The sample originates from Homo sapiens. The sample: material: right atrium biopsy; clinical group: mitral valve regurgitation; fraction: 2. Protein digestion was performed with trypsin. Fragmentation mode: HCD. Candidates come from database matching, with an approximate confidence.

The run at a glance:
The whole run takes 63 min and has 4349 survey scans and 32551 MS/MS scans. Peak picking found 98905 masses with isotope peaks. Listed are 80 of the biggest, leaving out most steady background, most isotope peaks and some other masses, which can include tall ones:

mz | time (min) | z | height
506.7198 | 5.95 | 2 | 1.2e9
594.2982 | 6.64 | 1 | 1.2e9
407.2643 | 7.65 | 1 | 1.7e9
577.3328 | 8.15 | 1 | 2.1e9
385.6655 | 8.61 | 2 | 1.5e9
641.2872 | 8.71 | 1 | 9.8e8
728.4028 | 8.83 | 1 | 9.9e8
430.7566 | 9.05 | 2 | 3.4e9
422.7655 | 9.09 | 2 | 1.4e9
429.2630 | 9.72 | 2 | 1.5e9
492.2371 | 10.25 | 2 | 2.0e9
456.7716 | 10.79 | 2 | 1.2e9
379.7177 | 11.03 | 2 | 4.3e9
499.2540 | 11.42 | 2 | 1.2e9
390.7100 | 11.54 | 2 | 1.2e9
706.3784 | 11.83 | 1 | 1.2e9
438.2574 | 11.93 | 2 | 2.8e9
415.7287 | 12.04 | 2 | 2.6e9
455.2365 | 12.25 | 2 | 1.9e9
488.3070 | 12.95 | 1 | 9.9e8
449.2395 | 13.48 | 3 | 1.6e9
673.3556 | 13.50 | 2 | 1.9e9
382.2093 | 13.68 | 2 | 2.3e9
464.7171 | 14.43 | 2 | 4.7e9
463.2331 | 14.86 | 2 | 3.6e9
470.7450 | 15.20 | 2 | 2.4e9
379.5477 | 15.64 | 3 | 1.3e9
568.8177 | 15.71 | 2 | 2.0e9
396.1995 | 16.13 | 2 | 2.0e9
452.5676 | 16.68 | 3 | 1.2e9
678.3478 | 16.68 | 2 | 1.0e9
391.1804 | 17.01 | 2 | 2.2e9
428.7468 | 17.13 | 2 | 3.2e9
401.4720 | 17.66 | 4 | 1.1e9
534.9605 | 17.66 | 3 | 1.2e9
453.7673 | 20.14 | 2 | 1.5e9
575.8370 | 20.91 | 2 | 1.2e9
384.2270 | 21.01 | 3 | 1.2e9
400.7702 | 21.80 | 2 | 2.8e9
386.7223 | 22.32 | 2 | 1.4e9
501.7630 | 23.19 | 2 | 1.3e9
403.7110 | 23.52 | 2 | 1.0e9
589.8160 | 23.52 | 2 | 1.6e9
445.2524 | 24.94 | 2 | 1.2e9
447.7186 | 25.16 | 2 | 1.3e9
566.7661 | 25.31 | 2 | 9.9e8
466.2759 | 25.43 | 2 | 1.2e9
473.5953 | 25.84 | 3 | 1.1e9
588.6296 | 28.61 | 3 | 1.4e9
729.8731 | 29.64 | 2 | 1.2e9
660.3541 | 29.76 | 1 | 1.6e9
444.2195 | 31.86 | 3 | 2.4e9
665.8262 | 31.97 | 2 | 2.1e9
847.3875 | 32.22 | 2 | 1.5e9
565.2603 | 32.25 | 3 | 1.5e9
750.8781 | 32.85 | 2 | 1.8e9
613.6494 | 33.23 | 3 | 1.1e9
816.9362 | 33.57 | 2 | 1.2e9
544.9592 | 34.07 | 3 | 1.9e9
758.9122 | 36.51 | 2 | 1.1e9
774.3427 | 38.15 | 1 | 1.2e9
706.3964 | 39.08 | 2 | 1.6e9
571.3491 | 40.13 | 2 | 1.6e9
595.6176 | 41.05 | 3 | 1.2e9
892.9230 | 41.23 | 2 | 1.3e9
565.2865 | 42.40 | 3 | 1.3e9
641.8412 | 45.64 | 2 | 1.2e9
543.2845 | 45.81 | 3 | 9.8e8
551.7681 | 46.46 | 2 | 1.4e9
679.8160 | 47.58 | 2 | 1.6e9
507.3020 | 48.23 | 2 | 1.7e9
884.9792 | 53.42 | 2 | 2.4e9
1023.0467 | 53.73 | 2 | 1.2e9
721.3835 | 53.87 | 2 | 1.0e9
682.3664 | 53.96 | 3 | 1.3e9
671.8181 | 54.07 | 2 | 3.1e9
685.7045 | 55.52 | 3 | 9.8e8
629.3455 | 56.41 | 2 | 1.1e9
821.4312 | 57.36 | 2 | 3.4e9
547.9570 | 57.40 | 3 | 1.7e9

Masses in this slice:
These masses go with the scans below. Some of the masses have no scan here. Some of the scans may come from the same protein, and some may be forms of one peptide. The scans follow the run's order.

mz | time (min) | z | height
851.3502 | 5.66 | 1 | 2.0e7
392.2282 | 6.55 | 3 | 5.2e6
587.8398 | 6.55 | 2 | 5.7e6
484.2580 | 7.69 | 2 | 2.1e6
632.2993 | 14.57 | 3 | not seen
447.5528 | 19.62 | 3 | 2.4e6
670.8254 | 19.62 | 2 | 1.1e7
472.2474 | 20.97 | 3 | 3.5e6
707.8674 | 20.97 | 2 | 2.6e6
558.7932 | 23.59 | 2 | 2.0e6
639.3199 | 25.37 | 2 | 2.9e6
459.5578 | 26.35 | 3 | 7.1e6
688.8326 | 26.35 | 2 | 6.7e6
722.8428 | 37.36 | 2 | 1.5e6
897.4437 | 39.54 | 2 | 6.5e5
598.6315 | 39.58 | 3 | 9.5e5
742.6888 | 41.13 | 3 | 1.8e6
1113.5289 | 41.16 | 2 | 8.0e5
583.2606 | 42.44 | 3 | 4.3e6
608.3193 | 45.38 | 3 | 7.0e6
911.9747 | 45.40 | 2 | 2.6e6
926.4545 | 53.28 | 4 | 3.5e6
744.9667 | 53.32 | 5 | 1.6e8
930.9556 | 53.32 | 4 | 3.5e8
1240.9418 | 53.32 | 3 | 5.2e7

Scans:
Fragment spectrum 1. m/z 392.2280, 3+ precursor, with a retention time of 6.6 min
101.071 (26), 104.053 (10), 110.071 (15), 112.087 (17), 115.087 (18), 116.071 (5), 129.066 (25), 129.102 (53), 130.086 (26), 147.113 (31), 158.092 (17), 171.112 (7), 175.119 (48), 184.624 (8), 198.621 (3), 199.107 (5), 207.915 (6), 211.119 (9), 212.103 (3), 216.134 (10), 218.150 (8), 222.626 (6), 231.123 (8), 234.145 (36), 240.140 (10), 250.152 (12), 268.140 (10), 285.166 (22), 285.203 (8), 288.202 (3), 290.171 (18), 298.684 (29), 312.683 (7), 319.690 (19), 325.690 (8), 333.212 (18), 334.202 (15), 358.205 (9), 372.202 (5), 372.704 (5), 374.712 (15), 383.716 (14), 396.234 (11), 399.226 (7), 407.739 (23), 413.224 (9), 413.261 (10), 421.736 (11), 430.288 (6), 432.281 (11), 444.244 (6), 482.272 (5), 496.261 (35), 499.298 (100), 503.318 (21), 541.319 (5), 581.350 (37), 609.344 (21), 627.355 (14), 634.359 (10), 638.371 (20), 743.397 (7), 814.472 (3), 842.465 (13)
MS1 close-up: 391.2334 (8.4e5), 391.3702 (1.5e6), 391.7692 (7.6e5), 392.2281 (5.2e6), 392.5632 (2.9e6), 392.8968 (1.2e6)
Potential peptides: {"RKQQMAVVSK": "near certain, 99%"}
Protein: Aminomethyltransferase, mitochondrial (AMT, P48728)
Annotated peaks: {"101.071": "imm. Q", "104.053": "imm. M", "112.087": "imm. R-NH3", "129.102": "y1-H2O", "130.086": "y1-NH3", "147.113": "y1", "198.621": "b3-NH3^2", "216.134": "y2-H2O", "234.145": "y2", "285.203": "b2", "333.212": "y3", "372.202": "b6^2", "372.704": "y7-H2O^2", "396.234": "b3-NH3", "413.224": "b7-NH3^2", "413.261": "b3", "421.736": "b7^2", "432.281": "y4", "503.318": "y5", "541.319": "b4", "634.359": "y6", "743.397": "b6", "814.472": "a7", "842.465": "b7"}

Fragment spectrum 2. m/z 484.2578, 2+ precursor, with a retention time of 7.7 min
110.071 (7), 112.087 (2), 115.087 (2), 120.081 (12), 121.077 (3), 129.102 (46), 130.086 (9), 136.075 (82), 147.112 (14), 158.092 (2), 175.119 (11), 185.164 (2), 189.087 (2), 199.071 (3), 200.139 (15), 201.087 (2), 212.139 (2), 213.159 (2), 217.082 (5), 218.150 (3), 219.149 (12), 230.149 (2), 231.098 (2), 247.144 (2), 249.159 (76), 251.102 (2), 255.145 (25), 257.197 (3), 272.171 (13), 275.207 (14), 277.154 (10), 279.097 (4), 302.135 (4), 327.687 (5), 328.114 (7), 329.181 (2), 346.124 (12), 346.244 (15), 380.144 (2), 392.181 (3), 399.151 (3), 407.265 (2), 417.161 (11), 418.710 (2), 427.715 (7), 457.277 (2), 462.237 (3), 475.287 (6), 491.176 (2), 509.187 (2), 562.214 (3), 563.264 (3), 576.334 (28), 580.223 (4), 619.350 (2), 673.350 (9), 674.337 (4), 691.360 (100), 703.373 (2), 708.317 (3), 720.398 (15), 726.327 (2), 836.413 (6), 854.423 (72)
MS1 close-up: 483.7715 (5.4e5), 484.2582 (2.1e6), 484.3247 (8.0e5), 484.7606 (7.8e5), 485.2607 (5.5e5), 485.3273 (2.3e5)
Potential peptides: {"LYDTEAKK": "near certain, 99%"}
Protein: WD repeat-containing protein 91 (WDR91, A4D1P6)
Annotated peaks: {"129.102": "y1-H2O", "130.086": "y1-NH3", "136.075": "imm. Y", "147.112": "y1", "189.087": "internal DT-CO", "199.071": "internal DT-H2O", "200.139": "internal AK", "201.087": "internal EA", "217.082": "internal DT", "231.098": "internal TE", "249.159": "a2", "251.102": "internal YD-CO", "257.197": "y2-H2O", "275.207": "y2", "277.154": "b2", "279.097": "internal YD", "302.135": "internal TEA", "328.114": "internal DTE-H2O", "329.181": "internal EAK", "346.124": "internal DTE", "346.244": "y3", "380.144": "internal YDT", "392.181": "b3", "417.161": "internal DTEA", "418.710": "y7-H2O^2", "427.715": "y7^2", "457.277": "y4-H2O", "475.287": "y4", "509.187": "internal YDTE", "576.334": "y5", "673.350": "y6-H2O", "674.337": "y6-NH3", "691.360": "y6", "836.413": "y7-H2O", "854.423": "y7"}

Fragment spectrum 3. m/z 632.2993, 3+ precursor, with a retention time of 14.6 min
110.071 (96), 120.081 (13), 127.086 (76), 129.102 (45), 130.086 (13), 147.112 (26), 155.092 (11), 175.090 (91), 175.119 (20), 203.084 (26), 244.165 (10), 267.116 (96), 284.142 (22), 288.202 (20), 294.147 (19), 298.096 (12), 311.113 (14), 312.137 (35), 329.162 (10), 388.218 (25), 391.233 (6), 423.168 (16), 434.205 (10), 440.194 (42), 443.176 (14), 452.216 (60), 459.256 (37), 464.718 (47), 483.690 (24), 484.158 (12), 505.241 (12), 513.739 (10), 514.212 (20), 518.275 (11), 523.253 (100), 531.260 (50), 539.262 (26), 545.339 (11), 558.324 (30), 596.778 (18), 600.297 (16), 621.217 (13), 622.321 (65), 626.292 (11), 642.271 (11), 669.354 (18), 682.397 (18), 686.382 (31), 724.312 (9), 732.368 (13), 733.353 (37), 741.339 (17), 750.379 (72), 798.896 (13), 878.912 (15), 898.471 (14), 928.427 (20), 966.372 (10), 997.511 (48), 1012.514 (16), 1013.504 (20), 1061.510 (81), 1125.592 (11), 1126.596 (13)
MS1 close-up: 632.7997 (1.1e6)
Potential peptides: {"HC(+57.02)ADHFLNSEHKEIR isolated at M+2": "very likely, 85%"}
Protein: Serine/threonine-protein kinase mTOR (MTOR, P42345)
Annotated peaks: {"110.071": "imm. H", "120.081": "imm. F", "175.119": "y1", "288.202": "y2", "298.096": "b2", "311.113": "b5^2", "484.158": "b4", "545.339": "y4", "621.217": "b5", "682.397": "y5", "898.471": "y7", "1012.514": "y8", "1125.592": "y9", "1126.596": "y9+i"}

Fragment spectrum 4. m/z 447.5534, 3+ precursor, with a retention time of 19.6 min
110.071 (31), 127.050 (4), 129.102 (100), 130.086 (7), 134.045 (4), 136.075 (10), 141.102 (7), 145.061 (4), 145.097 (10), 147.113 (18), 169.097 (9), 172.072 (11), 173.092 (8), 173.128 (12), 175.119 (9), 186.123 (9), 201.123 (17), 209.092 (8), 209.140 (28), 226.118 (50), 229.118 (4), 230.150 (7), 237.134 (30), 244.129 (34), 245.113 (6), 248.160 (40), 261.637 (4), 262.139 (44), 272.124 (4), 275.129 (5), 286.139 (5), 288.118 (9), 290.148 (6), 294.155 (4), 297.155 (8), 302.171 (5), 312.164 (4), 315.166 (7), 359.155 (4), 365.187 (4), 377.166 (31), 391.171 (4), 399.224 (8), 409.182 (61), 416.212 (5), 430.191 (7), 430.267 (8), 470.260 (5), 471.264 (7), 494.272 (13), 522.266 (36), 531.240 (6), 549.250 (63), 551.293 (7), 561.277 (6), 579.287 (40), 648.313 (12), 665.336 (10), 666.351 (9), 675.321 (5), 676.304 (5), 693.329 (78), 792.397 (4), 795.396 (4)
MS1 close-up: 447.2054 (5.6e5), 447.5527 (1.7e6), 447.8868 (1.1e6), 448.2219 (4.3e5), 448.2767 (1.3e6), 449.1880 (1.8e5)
Potential peptides: {"HVGDLGNVTADKD": "near certain, 99%"}
Protein: Superoxide dismutase [Cu-Zn] (SOD1, P00441)
Annotated peaks: {"110.071": "imm. H", "134.045": "y1", "145.097": "internal TA-CO", "172.072": "internal GN", "173.092": "internal TA", "173.128": "internal VT-CO", "201.123": "internal VT", "209.140": "a2", "229.118": "internal DL", "237.134": "b2", "244.129": "y2-H2O", "245.113": "y2-NH3", "261.637": "b5^2", "262.139": "y2", "272.124": "internal VGD", "275.129": "y5^2", "286.139": "internal GDL", "288.118": "internal TAD", "290.148": "b6^2", "294.155": "b3", "297.155": "internal NVT-H2O", "315.166": "internal NVT", "359.155": "y3-H2O", "377.166": "y3", "391.171": "b4-H2O", "409.182": "b4", "416.212": "internal TADK", "430.191": "y4-H2O", "494.272": "a5", "522.266": "b5", "531.240": "y5-H2O", "549.250": "y5", "551.293": "a6", "561.277": "b6-H2O", "579.287": "b6", "648.313": "y6", "665.336": "a7", "675.321": "b7-H2O", "676.304": "b7-NH3", "693.329": "b7", "792.397": "b8"}

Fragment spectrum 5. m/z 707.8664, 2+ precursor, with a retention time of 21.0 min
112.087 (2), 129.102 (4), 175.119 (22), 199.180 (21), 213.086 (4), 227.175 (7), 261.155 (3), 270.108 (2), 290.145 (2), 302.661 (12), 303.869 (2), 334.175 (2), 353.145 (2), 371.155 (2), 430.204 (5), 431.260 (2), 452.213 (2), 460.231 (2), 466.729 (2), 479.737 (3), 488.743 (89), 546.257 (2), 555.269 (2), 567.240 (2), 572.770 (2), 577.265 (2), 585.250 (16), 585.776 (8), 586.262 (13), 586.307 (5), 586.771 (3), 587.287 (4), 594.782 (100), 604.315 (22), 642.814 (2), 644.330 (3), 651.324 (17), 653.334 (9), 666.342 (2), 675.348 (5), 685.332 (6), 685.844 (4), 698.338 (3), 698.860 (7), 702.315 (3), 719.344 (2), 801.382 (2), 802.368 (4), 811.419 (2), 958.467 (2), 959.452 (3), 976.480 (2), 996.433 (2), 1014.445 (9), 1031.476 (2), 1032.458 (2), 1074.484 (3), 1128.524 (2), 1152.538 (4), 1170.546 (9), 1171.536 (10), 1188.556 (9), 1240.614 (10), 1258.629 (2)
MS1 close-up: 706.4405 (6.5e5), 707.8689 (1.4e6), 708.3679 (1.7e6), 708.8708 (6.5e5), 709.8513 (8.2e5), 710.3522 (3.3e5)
Potential peptides: {"ILPDGTVDGTRDR": "near certain, 99%"}
Protein: Fibroblast growth factor 1 (FGF1, P05230)
Annotated peaks: {"112.087": "imm. R-NH3", "175.119": "y1", "199.180": "a2", "213.086": "internal PD", "227.175": "b2", "270.108": "internal PDG", "290.145": "y2", "371.155": "internal PDGT", "430.204": "internal DGTR", "460.231": "y8^2", "479.737": "y9-H2O^2", "488.743": "y9^2", "546.257": "y10^2", "585.250": "internal PDGTVD", "585.776": "y11-H2O^2", "586.307": "y5-H2O", "587.287": "y5-NH3", "594.782": "y11^2", "604.315": "y5", "642.814": "y12-NH3^2", "651.324": "y12^2", "698.860": "prec-H2O^2", "702.315": "y6-NH3", "719.344": "y6", "801.382": "y7-NH3", "811.419": "b8", "958.467": "y9-H2O", "959.452": "y9-NH3", "976.480": "y9", "1074.484": "y10-NH3", "1170.546": "y11-H2O", "1171.536": "y11-NH3", "1188.556": "y11", "1240.614": "b12"}

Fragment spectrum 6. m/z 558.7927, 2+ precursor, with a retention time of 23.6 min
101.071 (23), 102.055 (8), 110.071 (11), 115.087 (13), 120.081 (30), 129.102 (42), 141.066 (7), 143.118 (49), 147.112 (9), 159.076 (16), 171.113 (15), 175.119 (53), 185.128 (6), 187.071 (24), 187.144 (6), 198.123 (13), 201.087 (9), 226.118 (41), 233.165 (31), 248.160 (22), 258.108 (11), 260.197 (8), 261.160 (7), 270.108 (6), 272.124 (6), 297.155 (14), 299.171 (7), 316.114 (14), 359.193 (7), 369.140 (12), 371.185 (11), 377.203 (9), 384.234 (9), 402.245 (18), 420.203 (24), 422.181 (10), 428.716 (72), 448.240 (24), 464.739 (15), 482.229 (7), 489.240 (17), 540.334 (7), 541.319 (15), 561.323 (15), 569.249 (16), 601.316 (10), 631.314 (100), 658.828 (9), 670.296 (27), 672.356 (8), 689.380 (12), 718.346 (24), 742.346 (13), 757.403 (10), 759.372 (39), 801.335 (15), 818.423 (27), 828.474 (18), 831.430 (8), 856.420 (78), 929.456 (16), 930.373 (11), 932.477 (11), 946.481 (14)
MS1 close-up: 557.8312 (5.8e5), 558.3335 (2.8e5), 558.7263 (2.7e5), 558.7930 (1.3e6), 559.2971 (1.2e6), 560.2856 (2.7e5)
Potential peptides: {"GLQEQIAETK": "very likely, 90%"}
Annotated peaks: {"101.071": "imm. Q", "102.055": "imm. E", "129.102": "y1-H2O", "143.118": "a2", "147.112": "y1", "171.113": "b2", "248.160": "y2", "299.171": "b3", "359.193": "y3-H2O", "377.203": "y3", "448.240": "y4", "464.739": "y8-H2O^2", "561.323": "y5", "672.356": "y6-NH3", "689.380": "y6", "818.423": "y7", "929.456": "y8-NH3", "946.481": "y8"}

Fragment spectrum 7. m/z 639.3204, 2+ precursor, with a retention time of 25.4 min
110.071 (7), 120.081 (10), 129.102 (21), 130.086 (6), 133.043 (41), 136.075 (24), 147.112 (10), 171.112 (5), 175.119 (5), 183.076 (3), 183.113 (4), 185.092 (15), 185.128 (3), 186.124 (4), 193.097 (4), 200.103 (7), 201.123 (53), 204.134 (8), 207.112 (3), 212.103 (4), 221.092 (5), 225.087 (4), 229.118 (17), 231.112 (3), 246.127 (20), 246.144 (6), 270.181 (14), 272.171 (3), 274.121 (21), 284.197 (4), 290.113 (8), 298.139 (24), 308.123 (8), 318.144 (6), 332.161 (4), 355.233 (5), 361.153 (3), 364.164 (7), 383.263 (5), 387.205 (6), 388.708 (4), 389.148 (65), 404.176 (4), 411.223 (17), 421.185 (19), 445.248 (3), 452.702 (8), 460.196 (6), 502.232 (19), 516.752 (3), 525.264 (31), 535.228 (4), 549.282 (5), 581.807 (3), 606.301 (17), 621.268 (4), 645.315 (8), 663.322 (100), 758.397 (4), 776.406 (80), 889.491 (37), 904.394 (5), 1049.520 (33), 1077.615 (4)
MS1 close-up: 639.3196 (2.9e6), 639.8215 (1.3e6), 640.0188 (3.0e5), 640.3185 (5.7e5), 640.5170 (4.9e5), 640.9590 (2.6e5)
Potential peptides: {"DIC(+57.02)LIGGKGC(+57.02)GK": "near certain, 99%"}
Protein: von Willebrand factor A domain-containing protein 8 (VWA8, A3KMH1)
Annotated peaks: {"129.102": "y1-H2O", "130.086": "y1-NH3", "133.043": "imm. C(cam)", "147.112": "y1", "171.112": "internal IG", "186.124": "y2-H2O", "201.123": "a2", "204.134": "y2", "229.118": "b2", "246.127": "internal IC(+57.02)-CO", "274.121": "internal IC(+57.02)", "284.197": "internal LIG", "332.161": "y7^2", "361.153": "a3", "364.164": "y3", "387.205": "internal IC(+57.02)L", "388.708": "y8^2", "389.148": "b3", "421.185": "y4", "445.248": "y9^2", "502.232": "b4", "516.752": "y10-NH3^2", "525.264": "y10^2", "549.282": "y5", "581.807": "y11^2", "606.301": "y6", "663.322": "y7", "776.406": "y8", "889.491": "y9", "1049.520": "y10"}

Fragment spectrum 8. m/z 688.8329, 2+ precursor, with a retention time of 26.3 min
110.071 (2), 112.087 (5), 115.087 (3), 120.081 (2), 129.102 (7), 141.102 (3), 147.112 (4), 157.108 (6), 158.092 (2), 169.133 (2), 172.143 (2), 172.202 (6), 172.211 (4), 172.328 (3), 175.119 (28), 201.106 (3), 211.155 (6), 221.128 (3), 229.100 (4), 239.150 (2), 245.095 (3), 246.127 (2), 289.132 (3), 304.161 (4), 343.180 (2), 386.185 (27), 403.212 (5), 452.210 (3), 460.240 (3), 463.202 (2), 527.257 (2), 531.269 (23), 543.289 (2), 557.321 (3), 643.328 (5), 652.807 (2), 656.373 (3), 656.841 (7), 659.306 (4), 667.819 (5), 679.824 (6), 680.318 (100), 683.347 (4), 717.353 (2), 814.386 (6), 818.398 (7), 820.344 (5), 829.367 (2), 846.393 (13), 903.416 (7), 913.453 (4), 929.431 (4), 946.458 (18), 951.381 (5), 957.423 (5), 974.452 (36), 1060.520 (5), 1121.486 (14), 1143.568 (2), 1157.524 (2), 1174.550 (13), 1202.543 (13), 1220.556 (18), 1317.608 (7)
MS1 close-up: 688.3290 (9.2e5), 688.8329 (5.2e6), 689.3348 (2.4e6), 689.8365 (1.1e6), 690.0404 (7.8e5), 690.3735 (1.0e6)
Potential peptides: {"RVGLMC(+57.02)EGAPMR": "near certain, 99%"}
Protein: Aminomethyltransferase, mitochondrial (AMT, P48728)
Annotated peaks: {"112.087": "imm. R-NH3", "157.108": "y1-H2O", "158.092": "y1-NH3", "175.119": "y1", "201.106": "internal PM-CO", "229.100": "internal PM", "239.150": "b2-NH3", "289.132": "y2-NH3", "386.185": "y3-NH3", "403.212": "y3", "452.210": "b8^2", "531.269": "y5", "557.321": "b5", "679.824": "prec-H2O^2", "680.318": "prec-NH3^2", "717.353": "b6", "818.398": "a7", "820.344": "y7", "829.367": "b7-NH3", "846.393": "b7", "903.416": "b8", "946.458": "a9", "951.381": "y8", "957.423": "b9-NH3", "974.452": "b9", "1121.486": "y10", "1174.550": "a11", "1202.543": "b11", "1220.556": "y11"}

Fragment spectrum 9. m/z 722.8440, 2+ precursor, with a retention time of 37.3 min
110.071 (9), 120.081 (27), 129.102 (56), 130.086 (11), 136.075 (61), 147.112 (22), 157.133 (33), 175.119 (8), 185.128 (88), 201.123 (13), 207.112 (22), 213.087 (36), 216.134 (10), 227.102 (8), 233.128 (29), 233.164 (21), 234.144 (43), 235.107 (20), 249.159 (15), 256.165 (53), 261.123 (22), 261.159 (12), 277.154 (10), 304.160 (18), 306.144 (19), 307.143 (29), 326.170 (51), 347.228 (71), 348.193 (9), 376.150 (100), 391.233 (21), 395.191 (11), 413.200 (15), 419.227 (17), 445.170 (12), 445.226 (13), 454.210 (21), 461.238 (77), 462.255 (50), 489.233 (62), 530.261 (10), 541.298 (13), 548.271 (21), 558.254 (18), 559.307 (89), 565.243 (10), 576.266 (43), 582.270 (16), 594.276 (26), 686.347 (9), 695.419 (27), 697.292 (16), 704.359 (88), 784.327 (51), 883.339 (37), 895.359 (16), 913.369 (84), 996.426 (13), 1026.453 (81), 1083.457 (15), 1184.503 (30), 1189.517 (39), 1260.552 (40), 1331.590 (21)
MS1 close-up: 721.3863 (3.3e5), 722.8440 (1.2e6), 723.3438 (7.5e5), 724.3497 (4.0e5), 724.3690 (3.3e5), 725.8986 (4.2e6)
Potential peptides: {"IAAYLQ(+0.98)SDQFC(+57.02)K": "near certain, 99%"}
Protein: Glutathione S-transferase Mu 3 (GSTM3, P21266)
Annotated peaks: {"120.081": "imm. F", "129.102": "y1-H2O", "130.086": "y1-NH3", "136.075": "imm. Y", "147.112": "y1", "157.133": "a2", "185.128": "b2", "256.165": "b3", "306.144": "internal AAY", "307.143": "y2", "348.193": "internal AYL", "391.233": "a4", "419.227": "b4", "454.210": "y3", "565.243": "y4-NH3", "582.270": "y4", "697.292": "y5", "784.327": "y6", "895.359": "y7-H2O", "913.369": "y7", "1026.453": "y8", "1189.517": "y9", "1260.552": "y10", "1331.590": "y11"}

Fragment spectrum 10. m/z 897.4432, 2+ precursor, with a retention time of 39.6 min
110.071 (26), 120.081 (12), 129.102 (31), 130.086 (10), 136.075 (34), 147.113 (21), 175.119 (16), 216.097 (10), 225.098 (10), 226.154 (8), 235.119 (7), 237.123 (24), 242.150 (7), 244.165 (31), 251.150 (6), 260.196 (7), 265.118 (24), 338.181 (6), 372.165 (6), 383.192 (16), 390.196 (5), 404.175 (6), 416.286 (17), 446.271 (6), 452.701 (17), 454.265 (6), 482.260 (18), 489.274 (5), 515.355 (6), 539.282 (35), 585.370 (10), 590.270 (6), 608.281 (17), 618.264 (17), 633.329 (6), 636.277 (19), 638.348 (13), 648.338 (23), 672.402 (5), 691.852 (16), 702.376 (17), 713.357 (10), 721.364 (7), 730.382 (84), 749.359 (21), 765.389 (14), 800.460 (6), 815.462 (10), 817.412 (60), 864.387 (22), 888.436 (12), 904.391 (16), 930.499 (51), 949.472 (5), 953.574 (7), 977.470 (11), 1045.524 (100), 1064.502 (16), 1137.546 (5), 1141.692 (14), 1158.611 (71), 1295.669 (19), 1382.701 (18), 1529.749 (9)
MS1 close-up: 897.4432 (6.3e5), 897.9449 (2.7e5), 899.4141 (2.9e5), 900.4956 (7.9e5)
Potential peptides: {"TYFSHLDLSPGSSQVR": "near certain, 99%"}
Protein: Hemoglobin subunit theta-1 (HBQ1, P09105) (or a close relative)
Annotated peaks: {"110.071": "imm. H", "120.081": "imm. F", "136.075": "imm. Y", "175.119": "y1", "216.097": "internal SQ", "225.098": "internal SH", "237.123": "a2", "251.150": "internal HL", "265.118": "b2", "338.181": "internal SHL", "372.165": "internal FSH", "489.274": "y4", "608.281": "a5", "618.264": "b5-H2O", "633.329": "y6", "636.277": "b5", "648.338": "y12^2", "691.852": "y13^2", "713.357": "y7-NH3", "721.364": "a6", "730.382": "y7", "749.359": "b6", "765.389": "y14^2", "817.412": "y8", "864.387": "b7", "888.436": "prec-H2O^2", "930.499": "y9", "949.472": "a8", "977.470": "b8", "1045.524": "y10", "1064.502": "b9", "1158.611": "y11", "1295.669": "y12", "1382.701": "y13"}

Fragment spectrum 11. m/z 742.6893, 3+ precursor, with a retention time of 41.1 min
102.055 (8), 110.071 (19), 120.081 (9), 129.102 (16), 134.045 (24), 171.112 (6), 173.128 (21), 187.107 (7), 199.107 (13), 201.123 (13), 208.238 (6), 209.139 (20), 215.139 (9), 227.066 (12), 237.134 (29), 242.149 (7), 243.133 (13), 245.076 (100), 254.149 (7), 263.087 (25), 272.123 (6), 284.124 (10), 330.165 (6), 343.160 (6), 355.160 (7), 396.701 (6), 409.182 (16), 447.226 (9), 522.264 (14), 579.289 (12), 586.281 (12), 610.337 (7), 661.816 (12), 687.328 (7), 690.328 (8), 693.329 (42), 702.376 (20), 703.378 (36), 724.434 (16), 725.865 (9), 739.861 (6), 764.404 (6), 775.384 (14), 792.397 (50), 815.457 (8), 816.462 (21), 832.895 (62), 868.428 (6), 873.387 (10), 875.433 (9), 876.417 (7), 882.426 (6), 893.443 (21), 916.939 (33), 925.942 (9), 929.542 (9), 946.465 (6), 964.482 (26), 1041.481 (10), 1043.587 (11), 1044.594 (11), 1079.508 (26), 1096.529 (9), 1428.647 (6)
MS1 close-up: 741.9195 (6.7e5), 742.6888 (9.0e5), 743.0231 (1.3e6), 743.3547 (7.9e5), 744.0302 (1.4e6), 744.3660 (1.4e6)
Compared with scan 4, this peptide measures about 885.41 Da heavier. Recurring here: that scan's b2, b4, b5, b6, b7, b8 and y1.
Potential peptides: {"HVGDLGNVTADKDGVADVSIED": "near certain, 99%"}
Protein: Superoxide dismutase [Cu-Zn] (SOD1, P00441)
Annotated peaks: {"102.055": "imm. E", "110.071": "imm. H", "134.045": "y1", "171.112": "internal LG", "173.128": "internal VT-CO", "187.107": "internal VS", "201.123": "internal VT", "209.139": "a2", "215.139": "internal IE-CO", "237.134": "b2", "243.133": "internal IE", "245.076": "y2-H2O", "263.087": "y2", "272.123": "internal VGD", "330.165": "internal SIE", "343.160": "internal GDLG", "396.701": "b8^2", "409.182": "b4", "447.226": "b9^2", "522.264": "b5", "579.289": "b6", "661.816": "b13^2", "690.328": "b14^2", "693.329": "b7", "739.861": "b15^2", "764.404": "a8", "775.384": "b16^2", "792.397": "b8", "832.895": "b17^2", "875.433": "b9-H2O", "876.417": "b9-NH3", "882.426": "b18^2", "893.443": "b9", "916.939": "b19-H2O^2", "925.942": "b19^2", "946.465": "b10-H2O", "964.482": "b10", "1079.508": "b11"}

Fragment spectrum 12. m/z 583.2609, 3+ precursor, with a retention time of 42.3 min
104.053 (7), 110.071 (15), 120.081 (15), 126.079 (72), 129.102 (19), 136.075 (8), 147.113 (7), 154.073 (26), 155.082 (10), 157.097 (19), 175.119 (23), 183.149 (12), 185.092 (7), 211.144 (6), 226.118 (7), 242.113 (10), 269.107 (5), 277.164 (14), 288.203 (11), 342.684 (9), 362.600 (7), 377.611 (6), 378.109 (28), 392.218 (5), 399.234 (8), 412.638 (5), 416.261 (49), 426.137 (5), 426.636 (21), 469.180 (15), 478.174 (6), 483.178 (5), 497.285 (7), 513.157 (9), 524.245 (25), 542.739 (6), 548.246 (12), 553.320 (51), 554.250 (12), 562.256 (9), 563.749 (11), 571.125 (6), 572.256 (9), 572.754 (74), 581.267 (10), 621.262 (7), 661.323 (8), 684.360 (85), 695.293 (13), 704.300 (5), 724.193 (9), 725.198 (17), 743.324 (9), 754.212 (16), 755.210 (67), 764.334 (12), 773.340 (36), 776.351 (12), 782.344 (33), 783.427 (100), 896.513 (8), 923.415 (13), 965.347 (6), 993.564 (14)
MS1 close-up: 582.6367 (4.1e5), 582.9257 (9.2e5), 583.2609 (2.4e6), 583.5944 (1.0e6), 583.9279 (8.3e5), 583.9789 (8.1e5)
Potential peptides: unidentified

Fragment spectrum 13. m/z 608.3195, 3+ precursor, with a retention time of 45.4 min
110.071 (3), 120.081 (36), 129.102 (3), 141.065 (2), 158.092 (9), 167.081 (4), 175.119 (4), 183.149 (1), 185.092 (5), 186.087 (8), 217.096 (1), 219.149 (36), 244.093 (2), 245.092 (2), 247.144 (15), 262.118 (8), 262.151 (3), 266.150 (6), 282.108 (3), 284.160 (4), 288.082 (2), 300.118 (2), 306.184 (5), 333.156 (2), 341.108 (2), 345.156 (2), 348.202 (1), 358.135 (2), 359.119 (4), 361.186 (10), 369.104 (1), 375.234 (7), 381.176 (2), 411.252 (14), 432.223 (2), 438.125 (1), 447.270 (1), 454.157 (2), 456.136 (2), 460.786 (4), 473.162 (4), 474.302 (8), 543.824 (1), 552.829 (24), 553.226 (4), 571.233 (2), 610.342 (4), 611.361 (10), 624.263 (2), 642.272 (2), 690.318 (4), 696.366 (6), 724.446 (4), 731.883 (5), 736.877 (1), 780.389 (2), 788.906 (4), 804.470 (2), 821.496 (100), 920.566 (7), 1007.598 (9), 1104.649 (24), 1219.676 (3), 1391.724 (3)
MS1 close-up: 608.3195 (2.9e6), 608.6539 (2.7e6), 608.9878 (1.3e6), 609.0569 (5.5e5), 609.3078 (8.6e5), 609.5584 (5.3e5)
Potential peptides: {"VFNAGDDPSVPLHVLSR": "near certain, 99%"}
Protein: Protein phosphatase 1 regulatory subunit 3D (PPP1R3D, O95685)
Annotated peaks: {"110.071": "imm. H", "120.081": "imm. F", "158.092": "y1-NH3", "167.081": "internal PS-H2O", "175.119": "y1", "185.092": "internal PS", "186.087": "internal NA", "219.149": "a2", "244.093": "internal AGD", "247.144": "b2", "262.118": "internal FN", "262.151": "y2", "266.150": "internal PSV-H2O", "282.108": "internal DPS-H2O", "284.160": "internal PSV", "288.082": "internal GDD", "300.118": "internal DPS", "306.184": "y5^2", "333.156": "internal FNA", "348.202": "internal PLH", "358.135": "internal NAGD", "359.119": "internal AGDD", "361.186": "b3", "375.234": "y3", "411.252": "y7^2", "432.223": "b4", "447.270": "internal VPLH", "460.786": "y8^2", "474.302": "y4", "543.824": "y10-H2O^2", "552.829": "y10^2", "610.342": "y11^2", "611.361": "y5", "696.366": "y13^2", "724.446": "y6", "731.883": "y14^2", "780.389": "y15-NH3^2", "788.906": "y15^2", "804.470": "y7-NH3", "821.496": "y7", "920.566": "y8", "1007.598": "y9", "1104.649": "y10", "1219.676": "y11", "1391.724": "y13"}

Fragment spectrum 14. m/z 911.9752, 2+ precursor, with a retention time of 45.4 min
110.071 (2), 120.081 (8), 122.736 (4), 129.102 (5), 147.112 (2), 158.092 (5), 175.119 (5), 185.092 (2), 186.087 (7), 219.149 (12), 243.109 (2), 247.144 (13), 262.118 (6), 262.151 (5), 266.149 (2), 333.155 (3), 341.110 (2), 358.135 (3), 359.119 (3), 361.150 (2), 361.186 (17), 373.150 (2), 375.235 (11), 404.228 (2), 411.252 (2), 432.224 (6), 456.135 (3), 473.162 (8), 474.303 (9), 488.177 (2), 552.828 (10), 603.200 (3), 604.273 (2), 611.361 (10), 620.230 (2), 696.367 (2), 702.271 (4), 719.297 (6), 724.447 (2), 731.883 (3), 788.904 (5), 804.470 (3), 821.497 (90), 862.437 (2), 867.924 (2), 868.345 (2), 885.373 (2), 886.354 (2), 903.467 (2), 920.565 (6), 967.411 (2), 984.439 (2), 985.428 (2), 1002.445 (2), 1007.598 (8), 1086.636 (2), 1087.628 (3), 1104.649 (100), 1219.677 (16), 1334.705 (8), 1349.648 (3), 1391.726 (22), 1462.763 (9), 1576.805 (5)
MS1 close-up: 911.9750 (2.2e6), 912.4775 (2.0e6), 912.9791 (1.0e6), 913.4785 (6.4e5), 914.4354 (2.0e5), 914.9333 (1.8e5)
The same neutral mass as scan 13, in a different charge state and at about the same time. Recurring here: that scan's y9, y10, y10^2, y11, y13, y13^2, y14^2 and y15^2.
Potential peptides: {"VFNAGDDPSVPLHVLSR": "near certain, 99%"}
Protein: Protein phosphatase 1 regulatory subunit 3D (PPP1R3D, O95685)
Annotated peaks: {"110.071": "imm. H", "120.081": "imm. F", "158.092": "y1-NH3", "175.119": "y1", "185.092": "internal PS", "186.087": "internal NA", "219.149": "a2", "243.109": "internal NAG", "247.144": "b2", "262.118": "internal FN", "262.151": "y2", "333.155": "internal FNA", "358.135": "internal NAGD", "359.119": "internal AGDD", "361.186": "b3", "375.235": "y3", "404.228": "a4", "432.224": "b4", "474.303": "y4", "552.828": "y10^2", "604.273": "b6", "611.361": "y5", "696.367": "y13^2", "702.271": "b7-NH3", "719.297": "b7", "724.447": "y6", "731.883": "y14^2", "788.904": "y15^2", "804.470": "y7-NH3", "821.497": "y7", "862.437": "y16^2", "885.373": "b9-H2O", "886.354": "b9-NH3", "903.467": "prec-NH3^2", "920.565": "y8", "984.439": "b10-H2O", "985.428": "b10-NH3", "1002.445": "b10", "1007.598": "y9", "1086.636": "y10-H2O", "1087.628": "y10-NH3", "1104.649": "y10", "1219.677": "y11", "1334.705": "y12", "1349.648": "b13", "1391.726": "y13", "1462.763": "y14", "1576.805": "y15"}

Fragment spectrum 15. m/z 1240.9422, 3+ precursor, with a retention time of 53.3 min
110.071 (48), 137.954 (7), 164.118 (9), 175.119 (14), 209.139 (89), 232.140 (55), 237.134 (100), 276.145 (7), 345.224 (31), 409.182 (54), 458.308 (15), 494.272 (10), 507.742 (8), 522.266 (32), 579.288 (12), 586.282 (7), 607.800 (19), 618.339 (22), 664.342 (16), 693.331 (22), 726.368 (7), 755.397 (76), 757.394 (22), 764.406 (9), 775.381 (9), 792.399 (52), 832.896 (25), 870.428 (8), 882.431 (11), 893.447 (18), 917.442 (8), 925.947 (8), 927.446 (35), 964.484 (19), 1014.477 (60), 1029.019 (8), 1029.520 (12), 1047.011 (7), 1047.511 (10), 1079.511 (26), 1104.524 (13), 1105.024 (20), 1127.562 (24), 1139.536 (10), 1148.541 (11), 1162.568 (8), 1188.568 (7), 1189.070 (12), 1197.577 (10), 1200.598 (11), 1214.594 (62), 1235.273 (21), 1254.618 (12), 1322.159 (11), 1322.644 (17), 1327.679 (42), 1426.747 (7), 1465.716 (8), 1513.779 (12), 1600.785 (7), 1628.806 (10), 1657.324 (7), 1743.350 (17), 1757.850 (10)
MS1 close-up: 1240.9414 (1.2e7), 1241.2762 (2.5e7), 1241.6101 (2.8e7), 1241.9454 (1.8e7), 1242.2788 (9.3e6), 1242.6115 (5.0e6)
Relative to scan 11, the neutral mass is about 1494.76 Da heavier. Shared peaks include that scan's b8, b9, b10, b11, b16^2, b17^2, b18^2 and b19^2. Shifted by that mass: that scan's y1 to 1628.806 (y15 here), y2 to 1757.850 (y16 here).
Potential peptides: {"HVGDLGNVTADKDGVADVSIEDSVISLSGDHC(+57.02)IIGR": "near certain, 99%"}
Protein: Superoxide dismutase [Cu-Zn] (SOD1, P00441)
Annotated peaks: {"110.071": "imm. H", "175.119": "y1", "209.139": "a2", "232.140": "y2", "237.134": "b2", "276.145": "b3-H2O", "345.224": "y3", "409.182": "b4", "458.308": "y4", "494.272": "a5", "507.742": "y9^2", "522.266": "b5", "579.288": "b6", "607.800": "y11^2", "618.339": "y5", "664.342": "y12^2", "693.331": "b7", "755.397": "y6", "757.394": "y14^2", "764.406": "a8", "775.381": "b16^2", "792.399": "b8", "832.896": "b17^2", "870.428": "y7", "882.431": "b18^2", "893.447": "b9", "917.442": "b19-NH3^2", "925.947": "b19^2", "927.446": "y8", "964.484": "b10", "1014.477": "y9", "1029.019": "y19^2", "1029.520": "y19^2+i", "1047.011": "b21^2", "1047.511": "b21^2+i", "1079.511": "b11", "1104.524": "b22^2", "1105.024": "b22^2+i", "1127.562": "y10", "1139.536": "b23-NH3^2", "1188.568": "b24-H2O^2", "1189.070": "b24-NH3^2", "1197.577": "b24^2", "1214.594": "y11", "1235.273": "prec-NH3^3", "1322.644": "b13", "1327.679": "y12", "1426.747": "y13", "1513.779": "y14", "1628.806": "y15", "1757.850": "y16"}

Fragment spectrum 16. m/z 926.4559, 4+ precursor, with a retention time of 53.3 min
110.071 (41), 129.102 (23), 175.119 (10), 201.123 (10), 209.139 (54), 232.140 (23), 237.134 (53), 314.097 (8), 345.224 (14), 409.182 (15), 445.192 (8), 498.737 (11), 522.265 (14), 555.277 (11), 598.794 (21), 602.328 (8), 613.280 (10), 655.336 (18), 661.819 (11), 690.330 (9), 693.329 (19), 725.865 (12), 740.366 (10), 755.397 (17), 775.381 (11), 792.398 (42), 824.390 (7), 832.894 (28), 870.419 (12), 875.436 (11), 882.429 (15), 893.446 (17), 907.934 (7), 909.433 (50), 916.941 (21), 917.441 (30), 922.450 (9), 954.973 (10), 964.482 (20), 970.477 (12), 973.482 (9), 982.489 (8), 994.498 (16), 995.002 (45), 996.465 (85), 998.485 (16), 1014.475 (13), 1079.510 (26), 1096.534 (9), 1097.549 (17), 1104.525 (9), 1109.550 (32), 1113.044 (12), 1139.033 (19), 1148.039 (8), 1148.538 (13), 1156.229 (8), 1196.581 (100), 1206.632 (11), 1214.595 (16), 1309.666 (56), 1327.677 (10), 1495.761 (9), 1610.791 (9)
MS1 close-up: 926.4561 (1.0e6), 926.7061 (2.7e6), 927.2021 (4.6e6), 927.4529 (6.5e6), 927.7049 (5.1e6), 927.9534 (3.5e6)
Potential peptides: unidentified

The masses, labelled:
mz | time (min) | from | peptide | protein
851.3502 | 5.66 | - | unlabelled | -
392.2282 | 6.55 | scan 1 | RKQQMAVVSK | AMT
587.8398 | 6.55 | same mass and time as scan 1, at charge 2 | RKQQMAVVSK | AMT
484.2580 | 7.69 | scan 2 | LYDTEAKK | WDR91
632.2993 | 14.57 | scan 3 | HC(+57.02)ADHFLNSEHKEIR isolated at M+2 | MTOR
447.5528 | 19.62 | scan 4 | HVGDLGNVTADKD | SOD1
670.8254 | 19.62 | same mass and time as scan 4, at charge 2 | HVGDLGNVTADKD | SOD1
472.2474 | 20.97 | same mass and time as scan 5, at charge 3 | ILPDGTVDGTRDR | FGF1
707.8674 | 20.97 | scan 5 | ILPDGTVDGTRDR | FGF1
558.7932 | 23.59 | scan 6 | GLQEQIAETK | -
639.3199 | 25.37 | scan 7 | DIC(+57.02)LIGGKGC(+57.02)GK | VWA8
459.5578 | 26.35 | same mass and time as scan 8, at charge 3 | RVGLMC(+57.02)EGAPMR | AMT
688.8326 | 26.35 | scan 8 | RVGLMC(+57.02)EGAPMR | AMT
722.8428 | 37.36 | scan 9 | IAAYLQ(+0.98)SDQFC(+57.02)K | GSTM3
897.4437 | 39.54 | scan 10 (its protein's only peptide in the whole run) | TYFSHLDLSPGSSQVR | HBQ1 (or a close relative) (rests on one peptide)
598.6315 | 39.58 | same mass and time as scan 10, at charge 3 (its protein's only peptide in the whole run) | TYFSHLDLSPGSSQVR | HBQ1 (or a close relative) (rests on one peptide)
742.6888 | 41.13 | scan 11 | HVGDLGNVTADKDGVADVSIED | SOD1
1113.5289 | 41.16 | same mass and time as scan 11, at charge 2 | HVGDLGNVTADKDGVADVSIED | SOD1
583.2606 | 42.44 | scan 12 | unlabelled | -
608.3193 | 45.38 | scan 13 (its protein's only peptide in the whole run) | VFNAGDDPSVPLHVLSR | PPP1R3D (rests on one peptide)
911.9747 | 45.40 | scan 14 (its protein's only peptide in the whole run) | VFNAGDDPSVPLHVLSR | PPP1R3D (rests on one peptide)
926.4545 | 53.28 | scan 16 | unlabelled | -
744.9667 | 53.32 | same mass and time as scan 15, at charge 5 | HVGDLGNVTADKDGVADVSIEDSVISLSGDHC(+57.02)IIGR | SOD1
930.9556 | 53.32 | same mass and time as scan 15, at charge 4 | HVGDLGNVTADKDGVADVSIEDSVISLSGDHC(+57.02)IIGR | SOD1
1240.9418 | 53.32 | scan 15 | HVGDLGNVTADKDGVADVSIEDSVISLSGDHC(+57.02)IIGR | SOD1

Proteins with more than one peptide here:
- Scans 1 and 8: 2 peptides of Aminomethyltransferase, mitochondrial (AMT, P48728). These scans cover residues 320-331 and 382-391 of its 403 residues.
- Scans 4, 11 and 15: 3 peptides of Superoxide dismutase [Cu-Zn] (SOD1, P00441). These scans cover residues 81-116 of its 154 residues.